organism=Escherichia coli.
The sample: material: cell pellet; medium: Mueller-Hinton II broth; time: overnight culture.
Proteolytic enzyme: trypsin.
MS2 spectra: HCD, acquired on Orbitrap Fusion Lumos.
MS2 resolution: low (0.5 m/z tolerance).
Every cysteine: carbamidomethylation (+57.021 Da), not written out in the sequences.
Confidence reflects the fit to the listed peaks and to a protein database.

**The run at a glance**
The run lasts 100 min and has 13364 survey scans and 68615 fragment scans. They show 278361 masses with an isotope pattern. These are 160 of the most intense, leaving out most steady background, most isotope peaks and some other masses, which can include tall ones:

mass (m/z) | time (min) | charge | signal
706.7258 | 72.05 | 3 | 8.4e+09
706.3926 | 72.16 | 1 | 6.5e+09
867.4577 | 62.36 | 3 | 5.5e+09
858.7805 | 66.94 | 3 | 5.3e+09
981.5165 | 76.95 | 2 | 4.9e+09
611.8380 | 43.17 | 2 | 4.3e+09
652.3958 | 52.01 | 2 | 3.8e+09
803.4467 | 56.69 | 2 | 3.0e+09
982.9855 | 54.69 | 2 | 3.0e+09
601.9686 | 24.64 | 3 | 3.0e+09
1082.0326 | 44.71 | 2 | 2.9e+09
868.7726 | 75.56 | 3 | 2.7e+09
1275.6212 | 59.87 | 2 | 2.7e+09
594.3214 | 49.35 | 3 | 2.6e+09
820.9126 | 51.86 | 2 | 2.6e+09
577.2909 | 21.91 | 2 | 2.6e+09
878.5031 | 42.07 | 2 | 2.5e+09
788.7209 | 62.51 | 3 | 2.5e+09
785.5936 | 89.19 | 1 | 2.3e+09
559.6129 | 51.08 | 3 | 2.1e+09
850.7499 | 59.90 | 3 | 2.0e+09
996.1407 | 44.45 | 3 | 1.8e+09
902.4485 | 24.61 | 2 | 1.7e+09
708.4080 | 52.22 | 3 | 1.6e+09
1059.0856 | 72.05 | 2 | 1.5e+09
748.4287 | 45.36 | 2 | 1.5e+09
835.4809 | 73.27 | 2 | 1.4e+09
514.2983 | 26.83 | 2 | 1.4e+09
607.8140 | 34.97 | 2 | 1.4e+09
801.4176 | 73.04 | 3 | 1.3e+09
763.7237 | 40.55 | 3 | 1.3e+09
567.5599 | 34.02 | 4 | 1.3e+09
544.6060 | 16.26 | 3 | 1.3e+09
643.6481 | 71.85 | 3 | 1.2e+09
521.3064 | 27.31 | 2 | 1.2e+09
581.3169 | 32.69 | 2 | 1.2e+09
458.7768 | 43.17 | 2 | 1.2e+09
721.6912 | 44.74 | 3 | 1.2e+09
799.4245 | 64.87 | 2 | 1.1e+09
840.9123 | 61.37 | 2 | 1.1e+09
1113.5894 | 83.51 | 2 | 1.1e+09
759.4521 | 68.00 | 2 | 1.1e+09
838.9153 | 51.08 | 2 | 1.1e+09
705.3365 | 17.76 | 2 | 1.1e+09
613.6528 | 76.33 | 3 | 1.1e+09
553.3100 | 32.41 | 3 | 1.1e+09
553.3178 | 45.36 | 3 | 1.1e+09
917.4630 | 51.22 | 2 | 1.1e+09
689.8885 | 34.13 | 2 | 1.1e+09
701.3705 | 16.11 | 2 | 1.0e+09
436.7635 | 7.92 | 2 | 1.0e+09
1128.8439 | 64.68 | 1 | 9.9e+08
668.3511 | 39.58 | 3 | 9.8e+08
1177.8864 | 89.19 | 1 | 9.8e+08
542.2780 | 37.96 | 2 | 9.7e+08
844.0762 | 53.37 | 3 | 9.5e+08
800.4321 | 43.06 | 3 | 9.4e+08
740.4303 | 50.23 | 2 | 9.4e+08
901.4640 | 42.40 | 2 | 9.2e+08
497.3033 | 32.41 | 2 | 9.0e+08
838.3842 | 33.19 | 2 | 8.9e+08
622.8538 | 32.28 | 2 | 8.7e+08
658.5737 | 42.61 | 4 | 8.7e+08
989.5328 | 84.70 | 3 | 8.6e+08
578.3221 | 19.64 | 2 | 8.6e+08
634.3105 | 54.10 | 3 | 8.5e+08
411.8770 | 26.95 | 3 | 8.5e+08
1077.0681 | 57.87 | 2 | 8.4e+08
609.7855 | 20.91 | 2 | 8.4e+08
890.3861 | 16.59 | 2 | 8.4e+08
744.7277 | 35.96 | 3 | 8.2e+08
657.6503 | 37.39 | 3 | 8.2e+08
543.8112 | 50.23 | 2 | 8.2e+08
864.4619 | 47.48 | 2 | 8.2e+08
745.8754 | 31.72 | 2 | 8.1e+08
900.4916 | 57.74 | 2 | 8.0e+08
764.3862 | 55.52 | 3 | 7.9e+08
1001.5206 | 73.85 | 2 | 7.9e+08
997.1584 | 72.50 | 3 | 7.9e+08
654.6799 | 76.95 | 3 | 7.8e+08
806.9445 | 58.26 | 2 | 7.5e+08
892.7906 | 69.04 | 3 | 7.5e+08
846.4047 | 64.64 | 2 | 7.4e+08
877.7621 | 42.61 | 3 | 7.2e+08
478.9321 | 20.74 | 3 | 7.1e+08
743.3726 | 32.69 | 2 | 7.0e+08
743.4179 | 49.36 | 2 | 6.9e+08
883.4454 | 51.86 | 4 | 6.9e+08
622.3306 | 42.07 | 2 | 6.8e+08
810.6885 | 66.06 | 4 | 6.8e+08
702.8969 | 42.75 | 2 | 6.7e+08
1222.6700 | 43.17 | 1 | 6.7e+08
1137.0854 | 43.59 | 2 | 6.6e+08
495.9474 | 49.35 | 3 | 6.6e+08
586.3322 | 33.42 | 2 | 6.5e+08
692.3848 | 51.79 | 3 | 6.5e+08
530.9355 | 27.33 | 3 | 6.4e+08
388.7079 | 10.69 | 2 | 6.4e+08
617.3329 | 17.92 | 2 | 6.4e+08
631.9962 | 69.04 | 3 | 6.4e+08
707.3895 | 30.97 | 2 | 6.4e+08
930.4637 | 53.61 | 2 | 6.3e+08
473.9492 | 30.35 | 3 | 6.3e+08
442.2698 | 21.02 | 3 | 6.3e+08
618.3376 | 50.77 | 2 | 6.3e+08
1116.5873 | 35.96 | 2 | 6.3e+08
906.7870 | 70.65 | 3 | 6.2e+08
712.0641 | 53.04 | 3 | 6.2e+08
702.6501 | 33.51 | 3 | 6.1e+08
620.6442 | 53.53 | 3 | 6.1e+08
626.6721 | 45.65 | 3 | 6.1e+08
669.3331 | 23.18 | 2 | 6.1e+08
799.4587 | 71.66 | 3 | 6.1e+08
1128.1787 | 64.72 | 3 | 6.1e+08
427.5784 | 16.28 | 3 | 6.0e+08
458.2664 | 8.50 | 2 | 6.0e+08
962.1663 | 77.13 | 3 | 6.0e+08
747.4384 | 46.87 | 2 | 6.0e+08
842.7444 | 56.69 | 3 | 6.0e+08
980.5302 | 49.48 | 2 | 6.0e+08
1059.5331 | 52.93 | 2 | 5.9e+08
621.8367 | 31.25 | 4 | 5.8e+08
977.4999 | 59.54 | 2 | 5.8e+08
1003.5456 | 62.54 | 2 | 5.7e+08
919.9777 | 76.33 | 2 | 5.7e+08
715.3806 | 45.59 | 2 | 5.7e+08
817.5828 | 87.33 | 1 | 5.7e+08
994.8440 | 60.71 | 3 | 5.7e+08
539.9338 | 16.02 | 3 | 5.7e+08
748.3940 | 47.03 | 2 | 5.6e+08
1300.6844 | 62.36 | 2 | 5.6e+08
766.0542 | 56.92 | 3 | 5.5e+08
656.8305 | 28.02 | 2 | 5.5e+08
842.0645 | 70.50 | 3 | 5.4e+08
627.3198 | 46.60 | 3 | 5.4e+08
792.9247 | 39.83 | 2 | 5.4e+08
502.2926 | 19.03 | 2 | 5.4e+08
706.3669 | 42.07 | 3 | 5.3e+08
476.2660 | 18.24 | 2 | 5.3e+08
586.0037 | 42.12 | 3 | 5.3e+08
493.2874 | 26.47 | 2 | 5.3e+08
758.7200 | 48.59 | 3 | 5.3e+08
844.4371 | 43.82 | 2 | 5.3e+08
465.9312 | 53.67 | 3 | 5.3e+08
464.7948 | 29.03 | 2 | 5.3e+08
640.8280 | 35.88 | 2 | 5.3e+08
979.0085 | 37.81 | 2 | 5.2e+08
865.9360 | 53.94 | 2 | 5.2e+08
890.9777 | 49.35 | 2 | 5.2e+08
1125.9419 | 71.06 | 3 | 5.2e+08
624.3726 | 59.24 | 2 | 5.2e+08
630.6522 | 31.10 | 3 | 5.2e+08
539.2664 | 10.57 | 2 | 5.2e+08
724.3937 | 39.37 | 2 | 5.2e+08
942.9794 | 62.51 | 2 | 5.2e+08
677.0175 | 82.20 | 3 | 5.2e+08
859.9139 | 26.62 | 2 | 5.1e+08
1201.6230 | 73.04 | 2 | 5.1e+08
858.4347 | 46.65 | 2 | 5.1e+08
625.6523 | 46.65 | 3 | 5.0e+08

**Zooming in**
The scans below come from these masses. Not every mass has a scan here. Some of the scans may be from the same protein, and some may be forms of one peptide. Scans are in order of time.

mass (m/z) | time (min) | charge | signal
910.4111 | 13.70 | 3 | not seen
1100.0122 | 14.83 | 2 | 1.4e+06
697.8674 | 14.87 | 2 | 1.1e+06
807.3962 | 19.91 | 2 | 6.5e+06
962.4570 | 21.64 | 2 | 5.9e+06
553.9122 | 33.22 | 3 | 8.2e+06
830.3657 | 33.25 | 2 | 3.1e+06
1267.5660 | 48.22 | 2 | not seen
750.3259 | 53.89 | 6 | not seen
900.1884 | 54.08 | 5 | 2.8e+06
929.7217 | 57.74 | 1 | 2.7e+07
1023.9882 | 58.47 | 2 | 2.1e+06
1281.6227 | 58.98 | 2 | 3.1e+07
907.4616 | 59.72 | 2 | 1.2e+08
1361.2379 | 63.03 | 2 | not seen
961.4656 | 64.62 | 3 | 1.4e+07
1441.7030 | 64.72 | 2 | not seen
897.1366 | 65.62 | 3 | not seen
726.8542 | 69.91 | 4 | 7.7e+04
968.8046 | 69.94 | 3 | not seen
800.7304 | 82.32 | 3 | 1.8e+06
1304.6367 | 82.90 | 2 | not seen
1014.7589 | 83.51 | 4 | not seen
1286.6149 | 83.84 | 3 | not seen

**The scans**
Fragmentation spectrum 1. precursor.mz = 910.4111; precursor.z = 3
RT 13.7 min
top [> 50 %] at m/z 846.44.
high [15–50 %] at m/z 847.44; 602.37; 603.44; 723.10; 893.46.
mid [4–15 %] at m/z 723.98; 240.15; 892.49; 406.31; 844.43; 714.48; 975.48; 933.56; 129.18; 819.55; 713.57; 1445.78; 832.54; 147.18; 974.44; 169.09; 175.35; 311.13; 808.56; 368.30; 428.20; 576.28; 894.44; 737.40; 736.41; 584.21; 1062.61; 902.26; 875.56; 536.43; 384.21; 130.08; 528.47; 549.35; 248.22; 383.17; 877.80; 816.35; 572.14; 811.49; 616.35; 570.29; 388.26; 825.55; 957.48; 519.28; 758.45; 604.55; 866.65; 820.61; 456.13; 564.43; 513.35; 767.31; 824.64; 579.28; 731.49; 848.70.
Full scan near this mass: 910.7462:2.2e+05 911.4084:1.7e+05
Top hit: GDDNKN(deam)SGDAPAAAPGNNETTEPVGTTK
Probability: 50%
Close rivals: GDDN(deam)KNSGDAPAAAPGNNETTEPVGTTK [30%]
Localization is not certain.
Protein: Intermembrane phospholipid transport system binding protein MlaD (mlaD, P64605), if the peptide is right
Peak labels under the best match:
147.18  y1
248.22  y2
175.35  y3++
406.31  y4
602.37  y6
731.49  y7
832.54  y8
933.56  y9
1062.61  y10
723.10  y14++
758.45  y15++
975.48  b10
129.18  y1-H2O
388.26  y4-H2O
384.21  b4-H2O
513.35  b5-NH3
957.48  b10-H2O
825.55  b18-H2O++

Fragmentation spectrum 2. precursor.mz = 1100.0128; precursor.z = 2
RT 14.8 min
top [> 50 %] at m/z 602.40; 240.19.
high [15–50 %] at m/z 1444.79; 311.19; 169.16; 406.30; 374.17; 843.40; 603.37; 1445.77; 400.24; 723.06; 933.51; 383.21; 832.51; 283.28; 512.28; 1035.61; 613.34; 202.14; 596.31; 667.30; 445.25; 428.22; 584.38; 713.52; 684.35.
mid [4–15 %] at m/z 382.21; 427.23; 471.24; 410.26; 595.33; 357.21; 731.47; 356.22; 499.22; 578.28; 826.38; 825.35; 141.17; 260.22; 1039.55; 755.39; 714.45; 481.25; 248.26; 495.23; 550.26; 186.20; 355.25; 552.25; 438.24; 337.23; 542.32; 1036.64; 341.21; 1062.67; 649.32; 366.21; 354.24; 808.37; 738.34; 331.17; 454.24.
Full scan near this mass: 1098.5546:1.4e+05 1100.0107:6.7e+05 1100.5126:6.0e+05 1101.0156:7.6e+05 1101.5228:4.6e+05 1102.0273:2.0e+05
Top hit: NSGDAPAAAPGNNETTEPVGTTK
Probability: 99%
Close rivals: n/a
Protein: Intermembrane phospholipid transport system binding protein MlaD (mlaD, P64605)
Peak labels:
248.26  y2
406.30  y4
602.40  y6
731.47  y7
832.51  y8
933.51  y9
1062.67  y10
1444.79  y14
723.06  y14++
202.14  b2
374.17  b4
445.25  b5
542.32  b6
613.34  b7
684.35  b8
755.39  b9
584.38  y6-H2O
356.22  b4-H2O
357.21  b4-NH3
427.23  b5-H2O
428.22  b5-NH3
595.33  b7-H2O
596.31  b7-NH3
667.30  b8-NH3
738.34  b9-NH3
603.37  y6 M+1
1445.77  y14 M+1

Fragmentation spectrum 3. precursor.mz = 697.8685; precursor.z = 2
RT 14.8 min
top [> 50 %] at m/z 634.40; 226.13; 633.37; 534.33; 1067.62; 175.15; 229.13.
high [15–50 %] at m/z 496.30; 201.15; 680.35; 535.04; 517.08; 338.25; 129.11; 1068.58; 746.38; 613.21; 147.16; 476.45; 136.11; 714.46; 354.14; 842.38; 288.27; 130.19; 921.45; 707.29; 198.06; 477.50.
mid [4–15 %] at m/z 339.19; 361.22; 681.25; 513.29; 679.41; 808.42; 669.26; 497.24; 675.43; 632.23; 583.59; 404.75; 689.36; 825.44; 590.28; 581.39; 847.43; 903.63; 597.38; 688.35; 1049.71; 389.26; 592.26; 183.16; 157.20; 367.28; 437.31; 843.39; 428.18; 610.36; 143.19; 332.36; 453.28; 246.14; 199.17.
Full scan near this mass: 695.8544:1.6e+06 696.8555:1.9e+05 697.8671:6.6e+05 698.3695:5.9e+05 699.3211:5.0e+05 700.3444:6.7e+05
Top hit: IDVPQQTHDTLK
Probability: 99%
Close rivals: n/a
Protein: 5-amino-6-(5-phospho-D-ribitylamino)uracil phosphatase YigB (yigB, P0ADP0)
Peak labels:
147.16  y1
361.22  y3
476.45  y4
714.46  y6
842.38  y7
1067.62  y9
534.33  y9++
229.13  b2
129.11  y1-H2O
825.44  y7-NH3
201.15  a2
843.39  y7 M+1
1068.58  y9 M+1

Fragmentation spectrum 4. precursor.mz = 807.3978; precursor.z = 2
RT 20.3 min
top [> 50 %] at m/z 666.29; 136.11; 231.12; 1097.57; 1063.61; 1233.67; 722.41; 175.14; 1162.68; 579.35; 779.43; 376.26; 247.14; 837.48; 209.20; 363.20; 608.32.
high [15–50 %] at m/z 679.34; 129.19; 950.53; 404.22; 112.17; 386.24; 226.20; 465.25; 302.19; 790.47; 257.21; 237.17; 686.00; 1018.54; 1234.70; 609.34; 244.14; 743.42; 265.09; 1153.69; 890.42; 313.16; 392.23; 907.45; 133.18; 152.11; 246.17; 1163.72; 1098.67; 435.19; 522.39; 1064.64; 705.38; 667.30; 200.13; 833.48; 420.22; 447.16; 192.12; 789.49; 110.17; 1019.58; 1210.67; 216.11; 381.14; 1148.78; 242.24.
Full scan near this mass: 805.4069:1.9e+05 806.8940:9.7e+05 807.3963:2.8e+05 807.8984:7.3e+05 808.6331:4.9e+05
Top hit: DKHAVTEQWLCAR
Probability: 98%
Close rivals: n/a
Protein: tRNA pseudouridine synthase D (truD, Q8X7Y6)
Peak labels:
175.14  y1
246.17  y2
705.38  y5
833.48  y6
1063.61  y8
1162.68  y9
1233.67  y10
686.00  y11++
244.14  b2
381.14  b3
226.20  b2-H2O
363.20  b3-H2O
435.19  b4-NH3
216.11  a2
110.17  imm H
1064.64  y8 M+1
1163.72  y9 M+1
1234.70  y10 M+1

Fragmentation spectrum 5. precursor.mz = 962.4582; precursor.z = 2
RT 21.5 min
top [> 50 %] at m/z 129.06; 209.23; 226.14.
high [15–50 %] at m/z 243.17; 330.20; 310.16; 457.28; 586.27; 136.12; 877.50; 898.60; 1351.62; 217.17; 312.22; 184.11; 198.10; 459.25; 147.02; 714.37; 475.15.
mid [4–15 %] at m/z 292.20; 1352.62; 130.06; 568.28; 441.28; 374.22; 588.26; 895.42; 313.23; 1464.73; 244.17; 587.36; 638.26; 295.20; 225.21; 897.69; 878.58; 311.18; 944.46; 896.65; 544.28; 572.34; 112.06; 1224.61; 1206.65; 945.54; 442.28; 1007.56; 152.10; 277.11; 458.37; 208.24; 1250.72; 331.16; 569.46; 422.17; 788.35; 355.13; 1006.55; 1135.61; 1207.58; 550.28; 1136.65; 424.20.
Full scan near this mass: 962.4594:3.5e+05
Top hit: NKSEITDEEYKEFYK via the M+1 peak
Probability: 90%
Close rivals: n/a
Protein: Chaperone protein HtpG (htpG, P0A6Z5)
Peak labels:
147.02  y1
310.16  y2
457.28  y3
586.27  y4
714.37  y5
877.50  y6
1006.55  y7
1135.61  y8
1250.72  y9
1351.62  y10
1464.73  y11
243.17  b2
330.20  b3
459.25  b4
572.34  b5
788.35  b7
129.06  y1-H2O
292.20  y2-H2O
225.21  b2-H2O
226.14  b2-NH3
312.22  b3-H2O
441.28  b4-H2O
544.28  a5
568.28  y4-H2O or y8++
136.12  imm Y
458.37  y3 M+1
587.36  y4 M+1
878.58  y6 M+1
1352.62  y10 M+1

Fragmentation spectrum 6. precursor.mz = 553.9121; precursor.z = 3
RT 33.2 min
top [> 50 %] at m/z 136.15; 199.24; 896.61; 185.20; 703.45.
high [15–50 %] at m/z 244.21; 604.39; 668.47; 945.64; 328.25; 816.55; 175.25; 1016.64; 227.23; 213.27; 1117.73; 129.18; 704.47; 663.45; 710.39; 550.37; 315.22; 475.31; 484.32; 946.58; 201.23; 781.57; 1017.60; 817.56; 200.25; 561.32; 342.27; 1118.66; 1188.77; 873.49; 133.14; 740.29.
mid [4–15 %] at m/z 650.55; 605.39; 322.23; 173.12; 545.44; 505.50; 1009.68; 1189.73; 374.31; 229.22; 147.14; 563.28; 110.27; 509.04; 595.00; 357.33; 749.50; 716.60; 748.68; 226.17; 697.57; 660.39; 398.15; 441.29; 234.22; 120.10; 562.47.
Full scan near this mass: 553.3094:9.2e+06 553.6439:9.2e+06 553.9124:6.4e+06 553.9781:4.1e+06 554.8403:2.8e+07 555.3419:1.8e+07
Top hit: YN(deam)GTVNHYFLCDR
Probability: 95%
Close rivals: n/a
Protein: NADH-quinone oxidoreductase subunit G (nuoG, P33602)
Peak labels:
175.25  y1
563.28  y4
710.39  y5
873.49  y6
110.27  imm H
120.10  imm F
136.15  imm Y

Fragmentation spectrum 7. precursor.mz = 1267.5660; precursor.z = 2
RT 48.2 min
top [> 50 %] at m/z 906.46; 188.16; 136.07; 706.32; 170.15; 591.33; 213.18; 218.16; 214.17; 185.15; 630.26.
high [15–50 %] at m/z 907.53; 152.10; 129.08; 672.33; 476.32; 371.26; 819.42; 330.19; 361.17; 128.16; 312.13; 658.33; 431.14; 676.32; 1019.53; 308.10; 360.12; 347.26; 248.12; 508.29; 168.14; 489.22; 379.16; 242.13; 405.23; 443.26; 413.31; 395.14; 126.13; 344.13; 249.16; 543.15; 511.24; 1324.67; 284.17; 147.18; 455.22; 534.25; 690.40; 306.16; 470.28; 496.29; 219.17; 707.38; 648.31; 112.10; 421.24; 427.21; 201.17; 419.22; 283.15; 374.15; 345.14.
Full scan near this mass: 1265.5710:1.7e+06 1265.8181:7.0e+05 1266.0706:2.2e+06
Top hit: LVMSCM(ox)TPASDGTFISIDDEEAK via the M+1 peak
Probability: 95%
Close rivals: n/a
Protein: NADH-quinone oxidoreductase subunit G (nuoG, P33602)
Peak labels:
147.18  y1
218.16  y2
347.26  y3
476.32  y4
706.32  y6
819.42  y7
906.46  y8
1019.53  y9
1324.67  y12
213.18  b2
344.13  b3
431.14  b4
129.08  y1-H2O
201.17  y2-NH3
330.19  y3-NH3
413.31  b4-H2O
185.15  a2
591.33  y5 or b5
707.38  y6 M+1
907.53  y8 M+1

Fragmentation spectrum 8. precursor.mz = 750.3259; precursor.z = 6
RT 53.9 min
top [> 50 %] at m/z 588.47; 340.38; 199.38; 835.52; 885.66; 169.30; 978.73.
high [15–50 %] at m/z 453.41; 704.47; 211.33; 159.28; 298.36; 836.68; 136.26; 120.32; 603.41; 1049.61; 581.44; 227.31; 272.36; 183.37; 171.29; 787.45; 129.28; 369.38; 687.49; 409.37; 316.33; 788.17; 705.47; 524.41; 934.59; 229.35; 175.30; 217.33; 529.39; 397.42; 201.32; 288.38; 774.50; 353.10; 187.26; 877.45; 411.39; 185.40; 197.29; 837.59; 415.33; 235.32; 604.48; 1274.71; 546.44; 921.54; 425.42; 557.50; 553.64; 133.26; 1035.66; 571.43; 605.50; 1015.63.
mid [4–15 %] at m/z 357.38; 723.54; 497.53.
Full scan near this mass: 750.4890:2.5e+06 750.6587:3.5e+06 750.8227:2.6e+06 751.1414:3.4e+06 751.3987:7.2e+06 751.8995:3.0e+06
Top hit: ESVVEWLMTNHPHDCPVCEEGGNCHLQDMTVMTGHSFR
Probability: 90%
Close rivals: n/a
Protein: NADH-quinone oxidoreductase subunit G (nuoG, P33602)
Peak labels:
175.30  y1
409.37  y3
546.44  y4
603.41  y5
704.47  y6
835.52  y7
934.59  y8
1035.66  y9
217.33  b2
316.33  b3
415.33  b4
529.39  y4-NH3
687.49  y6-NH3
288.38  a3
120.32  imm F
159.28  imm W
604.48  y5 M+1
705.47  y6 M+1
836.68  y7 M+1

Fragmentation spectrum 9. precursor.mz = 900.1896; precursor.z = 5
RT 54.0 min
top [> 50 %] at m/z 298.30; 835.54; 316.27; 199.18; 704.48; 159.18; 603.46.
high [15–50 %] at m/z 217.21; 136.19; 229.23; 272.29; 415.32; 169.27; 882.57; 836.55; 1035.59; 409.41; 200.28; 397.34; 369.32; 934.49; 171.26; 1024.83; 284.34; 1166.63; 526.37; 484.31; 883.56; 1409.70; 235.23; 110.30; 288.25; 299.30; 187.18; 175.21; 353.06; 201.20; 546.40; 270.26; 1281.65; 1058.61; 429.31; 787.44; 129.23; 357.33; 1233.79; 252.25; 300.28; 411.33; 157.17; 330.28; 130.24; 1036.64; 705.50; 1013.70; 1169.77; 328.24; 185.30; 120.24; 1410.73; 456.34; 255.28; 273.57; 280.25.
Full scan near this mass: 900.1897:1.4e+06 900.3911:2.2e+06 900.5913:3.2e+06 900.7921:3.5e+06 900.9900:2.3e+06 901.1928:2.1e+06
The same neutral mass as scan 8, in a different charge state and at about the same time. The peaks in common include scan 8's y1, y3, y4, y5, y6, y7, y8 and y9.
Top hit: ESVVEWLMTNHPHDCPVCEEGGNCHLQDMTVMTGHSFR
Probability: 90%
Close rivals: n/a
Protein: NADH-quinone oxidoreductase subunit G (nuoG, P33602)
Peak labels:
175.21  y1
409.41  y3
546.40  y4
603.46  y5
704.48  y6
353.06  y6++
835.54  y7
934.49  y8
1035.59  y9
1166.63  y10
1281.65  y11
1409.70  y12
1233.79  y21++
217.21  b2
316.27  b3
415.32  b4
157.17  y1-H2O
199.18  b2-H2O
298.30  b3-H2O
397.34  b4-H2O
526.37  b5-H2O
288.25  a3
110.30  imm H
120.24  imm F
159.18  imm W
705.50  y6 M+1
836.55  y7 M+1
1036.64  y9 M+1
1410.73  y12 M+1

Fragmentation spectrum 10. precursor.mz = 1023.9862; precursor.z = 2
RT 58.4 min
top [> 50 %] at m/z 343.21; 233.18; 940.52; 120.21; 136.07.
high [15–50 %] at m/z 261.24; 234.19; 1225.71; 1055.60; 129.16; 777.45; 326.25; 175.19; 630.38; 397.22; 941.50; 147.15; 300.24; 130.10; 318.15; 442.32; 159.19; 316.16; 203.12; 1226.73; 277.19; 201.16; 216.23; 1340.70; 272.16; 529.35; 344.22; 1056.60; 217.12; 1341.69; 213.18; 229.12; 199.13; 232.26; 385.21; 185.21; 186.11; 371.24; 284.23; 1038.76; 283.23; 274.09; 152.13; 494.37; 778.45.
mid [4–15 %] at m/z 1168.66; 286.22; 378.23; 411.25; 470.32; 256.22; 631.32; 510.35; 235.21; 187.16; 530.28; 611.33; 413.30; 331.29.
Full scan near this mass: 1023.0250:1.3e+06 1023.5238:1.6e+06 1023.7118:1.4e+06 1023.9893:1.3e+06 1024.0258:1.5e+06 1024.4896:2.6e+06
Top hit: LFETSEN(deam)GLDYFTSVPAR
Probability: 90%
Close rivals: n/a
Protein: NADH-quinone oxidoreductase subunit G (nuoG, P33602)
Peak labels:
175.19  y1
343.21  y3
442.32  y4
529.35  y5
630.38  y6
777.45  y7
940.52  y8
1055.60  y9
1168.66  y10
1225.71  y11
1340.70  y12
261.24  b2
326.25  y3-NH3
233.18  a2
120.21  imm F
136.07  imm Y
631.32  y6 M+1
778.45  y7 M+1
941.50  y8 M+1
1056.60  y9 M+1
1226.73  y11 M+1
1341.69  y12 M+1

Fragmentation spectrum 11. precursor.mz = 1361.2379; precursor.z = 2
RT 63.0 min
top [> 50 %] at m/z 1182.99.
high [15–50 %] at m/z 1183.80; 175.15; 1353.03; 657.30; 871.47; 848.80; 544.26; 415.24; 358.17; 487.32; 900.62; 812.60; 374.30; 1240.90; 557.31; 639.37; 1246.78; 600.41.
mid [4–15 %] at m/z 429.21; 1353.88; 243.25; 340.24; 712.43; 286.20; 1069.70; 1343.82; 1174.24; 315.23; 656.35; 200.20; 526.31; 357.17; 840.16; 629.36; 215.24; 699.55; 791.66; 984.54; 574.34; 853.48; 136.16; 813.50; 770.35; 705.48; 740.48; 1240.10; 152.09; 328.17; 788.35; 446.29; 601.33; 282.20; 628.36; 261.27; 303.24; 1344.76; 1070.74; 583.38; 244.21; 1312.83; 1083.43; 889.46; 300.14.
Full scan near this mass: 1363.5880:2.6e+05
Top hit: LEDAQVQLENNRLEQELVLLAQR
Probability: 99%
Close rivals: n/a
Protein: Endoribonuclease YicC (yicC, P23839)
Peak labels:
175.15  y1
303.24  y2
374.30  y3
487.32  y4
600.41  y5
699.55  y6
812.60  y7
1069.70  y9
791.66  y13++
848.80  y14++
1083.43  y18++
1182.99  y20++
243.25  b2
358.17  b3
429.21  b4
557.31  b5
656.35  b6
286.20  y2-NH3
583.38  y5-NH3
340.24  b3-H2O
639.37  b6-NH3
215.24  a2
628.36  a6
813.50  y7 M+1
1070.74  y9 M+1

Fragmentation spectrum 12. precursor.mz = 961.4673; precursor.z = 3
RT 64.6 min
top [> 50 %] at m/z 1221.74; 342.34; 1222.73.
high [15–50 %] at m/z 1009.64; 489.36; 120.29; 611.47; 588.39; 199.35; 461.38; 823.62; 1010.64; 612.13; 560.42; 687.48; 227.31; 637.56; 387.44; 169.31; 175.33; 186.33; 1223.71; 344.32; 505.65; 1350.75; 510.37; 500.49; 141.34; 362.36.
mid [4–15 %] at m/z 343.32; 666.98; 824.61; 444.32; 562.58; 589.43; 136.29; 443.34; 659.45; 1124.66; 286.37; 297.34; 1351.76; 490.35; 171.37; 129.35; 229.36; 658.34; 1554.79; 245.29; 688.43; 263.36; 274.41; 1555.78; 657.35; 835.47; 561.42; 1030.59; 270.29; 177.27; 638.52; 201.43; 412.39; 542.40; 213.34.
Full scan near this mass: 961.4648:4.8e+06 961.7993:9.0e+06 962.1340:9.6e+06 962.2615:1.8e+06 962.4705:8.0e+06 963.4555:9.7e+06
Top hit: ANPEDFVVVEDLGFEPDGEGEHILVR
Probability: 99%
Close rivals: n/a
Protein: tRNA pseudouridine synthase D (truD, Q8X7Y6)
Peak labels:
175.33  y1
274.41  y2
387.44  y3
500.49  y4
637.56  y5
823.62  y7
1009.64  y9
505.65  y9++
1124.66  y10
1221.74  y11
611.47  y11++
1350.75  y12
1554.79  y14
186.33  b2
1030.59  b19++
510.37  b5-NH3
657.35  b6-NH3
412.39  b4 or y7++
120.29  imm F
638.52  y5 M+1
824.61  y7 M+1
1010.64  y9 M+1
1222.73  y11 M+1
1351.76  y12 M+1
1555.78  y14 M+1

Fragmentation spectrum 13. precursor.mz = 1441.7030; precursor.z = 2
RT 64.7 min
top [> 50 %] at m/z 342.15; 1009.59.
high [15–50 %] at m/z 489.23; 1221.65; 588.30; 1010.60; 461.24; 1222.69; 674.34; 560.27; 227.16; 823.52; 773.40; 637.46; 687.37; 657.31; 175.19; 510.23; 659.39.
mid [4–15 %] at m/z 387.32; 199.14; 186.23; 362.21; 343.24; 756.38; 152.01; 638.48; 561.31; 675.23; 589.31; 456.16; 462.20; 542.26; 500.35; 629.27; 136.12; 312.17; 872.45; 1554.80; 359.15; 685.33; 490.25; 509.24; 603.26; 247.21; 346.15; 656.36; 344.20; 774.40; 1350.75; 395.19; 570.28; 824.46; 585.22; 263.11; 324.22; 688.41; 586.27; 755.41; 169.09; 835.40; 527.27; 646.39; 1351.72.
The same neutral mass as scan 12, in a different charge state and at about the same time. The peaks in common include scan 12's y3, y4, y5, y7, y9, y11, y12 and y14.
Top hit: ANPEDFVVVEDLGFEPDGEGEHILVR
Probability: 99%
Close rivals: n/a
Protein: tRNA pseudouridine synthase D (truD, Q8X7Y6)
Peak labels:
175.19  y1
387.32  y3
500.35  y4
637.46  y5
823.52  y7
1009.59  y9
1221.65  y11
1350.75  y12
1554.80  y14
186.23  b2
527.27  b5
674.34  b6
773.40  b7
872.45  b8
169.09  b2-NH3
395.19  b4-NH3
509.24  b5-H2O
510.23  b5-NH3
656.36  b6-H2O
657.31  b6-NH3
755.41  b7-H2O
756.38  b7-NH3
646.39  a6
638.48  y5 M+1
675.23  b6 M+1
774.40  b7 M+1
824.46  y7 M+1
1010.60  y9 M+1
1222.69  y11 M+1
1351.72  y12 M+1

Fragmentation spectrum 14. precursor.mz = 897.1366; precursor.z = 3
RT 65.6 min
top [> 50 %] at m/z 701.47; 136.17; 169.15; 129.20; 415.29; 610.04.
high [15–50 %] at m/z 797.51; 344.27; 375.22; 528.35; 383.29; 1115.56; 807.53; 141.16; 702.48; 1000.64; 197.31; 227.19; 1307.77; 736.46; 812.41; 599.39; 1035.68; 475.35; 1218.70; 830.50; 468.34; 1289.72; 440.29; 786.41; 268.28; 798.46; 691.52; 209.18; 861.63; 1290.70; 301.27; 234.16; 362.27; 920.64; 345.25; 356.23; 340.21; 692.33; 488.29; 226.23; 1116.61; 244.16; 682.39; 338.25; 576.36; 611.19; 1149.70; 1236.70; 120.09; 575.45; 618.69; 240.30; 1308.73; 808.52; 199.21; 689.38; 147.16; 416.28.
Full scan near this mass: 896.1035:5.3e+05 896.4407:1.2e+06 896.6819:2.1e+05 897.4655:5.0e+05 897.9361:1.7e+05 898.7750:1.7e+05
Top hit: (+26)-LGFAIAHALDNSAPAVDGIEPELQSK
Probability: 85%
Close rivals: n/a
Protein: NADH-quinone oxidoreductase subunit G (nuoG, P33602)
Peak labels:
147.16  y1
234.16  y2
362.27  y3
475.35  y4
701.47  y6
830.50  y7
1000.64  y9
1115.56  y10
197.31  b2
344.27  b3
415.29  b4
528.35  b5
599.39  b6
736.46  b7
807.53  b8
920.64  b9
1035.68  b10
1149.70  b11
575.45  b11++
1236.70  b12
1307.77  b13
129.20  y1-H2O
812.41  y7-H2O
1218.70  b12-H2O
1289.72  b13-H2O
169.15  a2
120.09  imm F
416.28  b4 M+1
702.48  y6 M+1
808.52  b8 M+1
1116.61  y10 M+1
1290.70  b13-H2O M+1
1308.73  b13 M+1

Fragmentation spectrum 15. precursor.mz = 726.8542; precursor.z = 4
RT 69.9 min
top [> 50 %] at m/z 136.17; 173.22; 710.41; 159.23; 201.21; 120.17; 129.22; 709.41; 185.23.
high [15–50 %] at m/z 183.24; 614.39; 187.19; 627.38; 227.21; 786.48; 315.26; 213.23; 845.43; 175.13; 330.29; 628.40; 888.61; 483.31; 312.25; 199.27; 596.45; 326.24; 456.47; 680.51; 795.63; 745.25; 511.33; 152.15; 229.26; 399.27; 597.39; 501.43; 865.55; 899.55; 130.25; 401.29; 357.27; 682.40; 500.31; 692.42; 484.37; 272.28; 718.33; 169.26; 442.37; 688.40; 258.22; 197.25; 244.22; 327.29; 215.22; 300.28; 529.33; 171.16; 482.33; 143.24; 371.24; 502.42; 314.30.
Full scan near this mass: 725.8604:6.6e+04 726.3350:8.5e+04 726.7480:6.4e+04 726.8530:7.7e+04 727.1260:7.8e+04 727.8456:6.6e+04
Top hit: SIEQAMLDAGLSAEEASAGAHAAMINFAK
Probability: 90%
Close rivals: n/a
Protein: 5-amino-6-(5-phospho-D-ribitylamino)uracil phosphatase YigB (yigB, P0ADP0)
Peak labels:
865.55  y8
680.51  y14++
745.25  y15++
201.21  b2
330.29  b3
529.33  b5
129.22  y1-H2O
173.22  a2
120.17  imm F

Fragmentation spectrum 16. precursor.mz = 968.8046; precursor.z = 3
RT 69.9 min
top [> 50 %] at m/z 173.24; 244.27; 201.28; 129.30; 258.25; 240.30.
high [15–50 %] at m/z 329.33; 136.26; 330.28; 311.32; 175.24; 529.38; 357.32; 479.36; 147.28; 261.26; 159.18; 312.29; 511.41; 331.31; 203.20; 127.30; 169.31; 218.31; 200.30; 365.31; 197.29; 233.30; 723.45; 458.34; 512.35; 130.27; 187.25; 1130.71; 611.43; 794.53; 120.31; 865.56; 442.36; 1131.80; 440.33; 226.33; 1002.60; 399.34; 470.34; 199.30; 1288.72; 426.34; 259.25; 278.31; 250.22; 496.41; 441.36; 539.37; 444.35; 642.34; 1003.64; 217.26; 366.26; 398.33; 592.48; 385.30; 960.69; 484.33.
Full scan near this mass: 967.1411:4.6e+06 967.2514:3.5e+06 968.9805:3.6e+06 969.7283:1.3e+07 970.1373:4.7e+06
The same neutral mass as scan 15, at another charge and at about the same time. The peaks in common include scan 15's b2, b5 and y8.
Top hit: SIEQAMLDAGLSAEEASAGAHAAMINFAK
Probability: 99%
Close rivals: n/a
Protein: 5-amino-6-(5-phospho-D-ribitylamino)uracil phosphatase YigB (yigB, P0ADP0)
Peak labels:
147.28  y1
218.31  y2
365.31  y3
479.36  y4
240.30  y4++
592.48  y5
723.45  y6
794.53  y7
865.56  y8
1002.60  y9
1130.71  y11
1288.72  y13
201.28  b2
458.34  b4
529.38  b5
129.30  y1-H2O
200.30  y2-H2O
440.33  b4-H2O
511.41  b5-H2O
642.34  b6-H2O
173.24  a2
120.31  imm F

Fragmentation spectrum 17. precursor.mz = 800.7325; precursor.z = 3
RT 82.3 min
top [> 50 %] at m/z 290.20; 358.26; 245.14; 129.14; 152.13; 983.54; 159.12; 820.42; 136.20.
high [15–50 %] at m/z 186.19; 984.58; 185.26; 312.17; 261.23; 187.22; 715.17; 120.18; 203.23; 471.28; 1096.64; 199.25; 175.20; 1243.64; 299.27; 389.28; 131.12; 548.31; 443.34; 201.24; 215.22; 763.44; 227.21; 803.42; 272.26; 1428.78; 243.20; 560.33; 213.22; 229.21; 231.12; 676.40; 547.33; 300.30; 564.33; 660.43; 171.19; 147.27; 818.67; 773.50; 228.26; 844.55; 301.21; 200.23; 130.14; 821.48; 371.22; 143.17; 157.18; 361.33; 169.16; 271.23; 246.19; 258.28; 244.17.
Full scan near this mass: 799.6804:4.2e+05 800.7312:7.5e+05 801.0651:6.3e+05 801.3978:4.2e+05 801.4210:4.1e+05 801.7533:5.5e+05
Top hit: SAMVLEDLIGQFLYGSKGDDNK
Probability: 99%
Close rivals: n/a
Protein: Intermembrane phospholipid transport system binding protein MlaD (mlaD, P64605)
Peak labels:
147.27  y1
261.23  y2
548.31  y5
676.40  y6
763.44  y7
820.42  y8
983.54  y9
1096.64  y10
1243.64  y11
1428.78  y13
715.17  y13++
159.12  b2
290.20  b3
389.28  b4
129.14  y1-H2O
243.20  y2-H2O
371.22  b4-H2O
131.12  a2
361.33  a4
120.18  imm F
136.20  imm Y
821.48  y8 M+1
984.58  y9 M+1

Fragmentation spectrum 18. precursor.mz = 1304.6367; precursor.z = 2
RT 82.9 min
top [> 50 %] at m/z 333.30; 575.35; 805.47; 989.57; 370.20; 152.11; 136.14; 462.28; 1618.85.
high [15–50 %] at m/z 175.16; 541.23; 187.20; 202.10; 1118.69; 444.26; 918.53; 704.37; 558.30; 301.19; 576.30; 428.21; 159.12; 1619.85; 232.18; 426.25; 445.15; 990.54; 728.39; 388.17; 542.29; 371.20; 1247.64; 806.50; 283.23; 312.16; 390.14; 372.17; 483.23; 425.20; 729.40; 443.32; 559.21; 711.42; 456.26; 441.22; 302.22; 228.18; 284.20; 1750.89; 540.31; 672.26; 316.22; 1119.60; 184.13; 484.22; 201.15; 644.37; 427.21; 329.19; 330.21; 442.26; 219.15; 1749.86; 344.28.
Top hit: SVNSMGLGIMGGGSLEEALTELETGR
Probability: 98%
Close rivals: n/a
Protein: NADH-quinone oxidoreductase subunit G (nuoG, P33602)
Peak labels:
175.16  y1
232.18  y2
333.30  y3
462.28  y4
575.35  y5
704.37  y6
805.47  y7
918.53  y8
989.57  y9
1118.69  y10
1247.64  y11
1618.85  y16
1749.86  y17
187.20  b2
301.19  b3
388.17  b4
316.22  y3-NH3
444.26  y4-H2O
283.23  b3-H2O
370.20  b4-H2O
558.30  b6-H2O
672.26  b7-NH3
728.39  b8-H2O
159.12  a2
806.50  y7 M+1
1119.60  y10 M+1
1750.89  y17 M+1

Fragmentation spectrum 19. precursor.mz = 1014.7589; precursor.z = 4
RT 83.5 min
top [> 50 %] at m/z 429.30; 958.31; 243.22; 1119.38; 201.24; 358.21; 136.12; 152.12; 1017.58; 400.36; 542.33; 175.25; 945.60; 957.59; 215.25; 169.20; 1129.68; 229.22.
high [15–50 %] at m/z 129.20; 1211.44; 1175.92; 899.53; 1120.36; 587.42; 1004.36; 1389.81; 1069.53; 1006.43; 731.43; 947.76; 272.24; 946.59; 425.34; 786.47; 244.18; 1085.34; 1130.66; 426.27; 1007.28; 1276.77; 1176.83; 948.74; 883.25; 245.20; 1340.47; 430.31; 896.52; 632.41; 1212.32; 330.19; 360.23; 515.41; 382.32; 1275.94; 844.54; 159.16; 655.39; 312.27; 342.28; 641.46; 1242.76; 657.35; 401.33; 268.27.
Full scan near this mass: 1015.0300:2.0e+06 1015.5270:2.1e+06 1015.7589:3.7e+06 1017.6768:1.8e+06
Top hit: SVNSMGLGIM(ox)GGGSLEEALTELETGRADAVVVLENDLHR
Probability: 55%
Close rivals: SVNSM(ox)GLGIMGGGSLEEALTELETGRADAVVVLENDLHR [35%]
Localization is not certain.
Protein: NADH-quinone oxidoreductase subunit G (nuoG, P33602)
Peak labels under the best match:
175.25  y1
312.27  y2
425.34  y3
896.52  y7
1119.38  y20++
1175.92  y21++
1211.44  y22++
1275.94  y23++
1340.47  y24++
1006.43  b10
159.16  a2

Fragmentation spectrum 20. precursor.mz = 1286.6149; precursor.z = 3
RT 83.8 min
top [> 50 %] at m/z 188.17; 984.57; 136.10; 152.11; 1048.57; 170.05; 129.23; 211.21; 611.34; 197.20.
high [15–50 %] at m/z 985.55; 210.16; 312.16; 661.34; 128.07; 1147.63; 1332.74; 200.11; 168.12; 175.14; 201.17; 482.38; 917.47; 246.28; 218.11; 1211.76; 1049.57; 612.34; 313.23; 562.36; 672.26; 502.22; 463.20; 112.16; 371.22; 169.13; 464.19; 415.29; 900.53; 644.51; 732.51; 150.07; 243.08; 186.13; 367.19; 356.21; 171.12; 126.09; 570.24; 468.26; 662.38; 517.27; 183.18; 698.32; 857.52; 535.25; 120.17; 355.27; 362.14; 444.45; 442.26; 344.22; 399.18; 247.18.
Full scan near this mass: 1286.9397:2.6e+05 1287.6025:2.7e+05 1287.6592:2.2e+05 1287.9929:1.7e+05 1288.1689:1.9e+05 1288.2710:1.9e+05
Top hit: unidentified

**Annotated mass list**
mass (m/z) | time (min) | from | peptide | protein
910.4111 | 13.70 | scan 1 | GDDNKN(deam)SGDAPAAAPGNNETTEPVGTTK (only a guess) | mlaD, if the peptide is right
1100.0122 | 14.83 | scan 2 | NSGDAPAAAPGNNETTEPVGTTK | mlaD
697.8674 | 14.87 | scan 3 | IDVPQQTHDTLK | yigB
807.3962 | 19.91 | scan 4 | DKHAVTEQWLCAR | truD
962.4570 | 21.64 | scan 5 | NKSEITDEEYKEFYK via the M+1 peak | htpG
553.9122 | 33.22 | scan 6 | YN(deam)GTVNHYFLCDR | nuoG
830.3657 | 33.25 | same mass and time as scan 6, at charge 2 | YN(deam)GTVNHYFLCDR | nuoG
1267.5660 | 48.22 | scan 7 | LVMSCM(ox)TPASDGTFISIDDEEAK via the M+1 peak | nuoG
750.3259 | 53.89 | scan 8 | ESVVEWLMTNHPHDCPVCEEGGNCHLQDMTVMTGHSFR | nuoG
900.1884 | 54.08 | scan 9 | ESVVEWLMTNHPHDCPVCEEGGNCHLQDMTVMTGHSFR | nuoG
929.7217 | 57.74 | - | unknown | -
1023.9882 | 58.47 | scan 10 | LFETSEN(deam)GLDYFTSVPAR | nuoG
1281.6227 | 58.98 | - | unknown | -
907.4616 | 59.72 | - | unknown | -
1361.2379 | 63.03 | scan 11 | LEDAQVQLENNRLEQELVLLAQR | yicC
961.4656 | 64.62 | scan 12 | ANPEDFVVVEDLGFEPDGEGEHILVR | truD
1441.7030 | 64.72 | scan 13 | ANPEDFVVVEDLGFEPDGEGEHILVR | truD
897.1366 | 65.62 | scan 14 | (+26)-LGFAIAHALDNSAPAVDGIEPELQSK | nuoG
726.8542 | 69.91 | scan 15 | SIEQAMLDAGLSAEEASAGAHAAMINFAK | yigB
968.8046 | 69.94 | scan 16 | SIEQAMLDAGLSAEEASAGAHAAMINFAK | yigB
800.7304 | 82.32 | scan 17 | SAMVLEDLIGQFLYGSKGDDNK | mlaD
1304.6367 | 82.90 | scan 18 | SVNSMGLGIMGGGSLEEALTELETGR | nuoG
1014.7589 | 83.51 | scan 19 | SVNSMGLGIM(ox)GGGSLEEALTELETGRADAVVVLENDLHR (site uncertain) | nuoG
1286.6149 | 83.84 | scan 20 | unknown | -

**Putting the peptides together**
- Scans 2 and 17: 2 peptides of Intermembrane phospholipid transport system binding protein MlaD (mlaD, P64605). These scans cover residues 139-183 of its 183 residues. Scan 1 may belong here too.
- Scans 3, 15 and 16: 2 peptides of 5-amino-6-(5-phospho-D-ribitylamino)uracil phosphatase YigB (yigB, P0ADP0). These scans cover residues 79-107 and 112-123 of its 238 residues.
- Scans 4, 12 and 13: 2 peptides of tRNA pseudouridine synthase D (truD, Q8X7Y6). These scans cover residues 22-47 and 80-92 of its 349 residues.
- Scans 6, 7, 8, 9, 10, 14, 18 and 19: 7 peptides of NADH-quinone oxidoreductase subunit G (nuoG, P33602). These scans cover residues 63-85, 89-126, 253-265, 457-482, 535-573 and 785-802 of its 908 residues.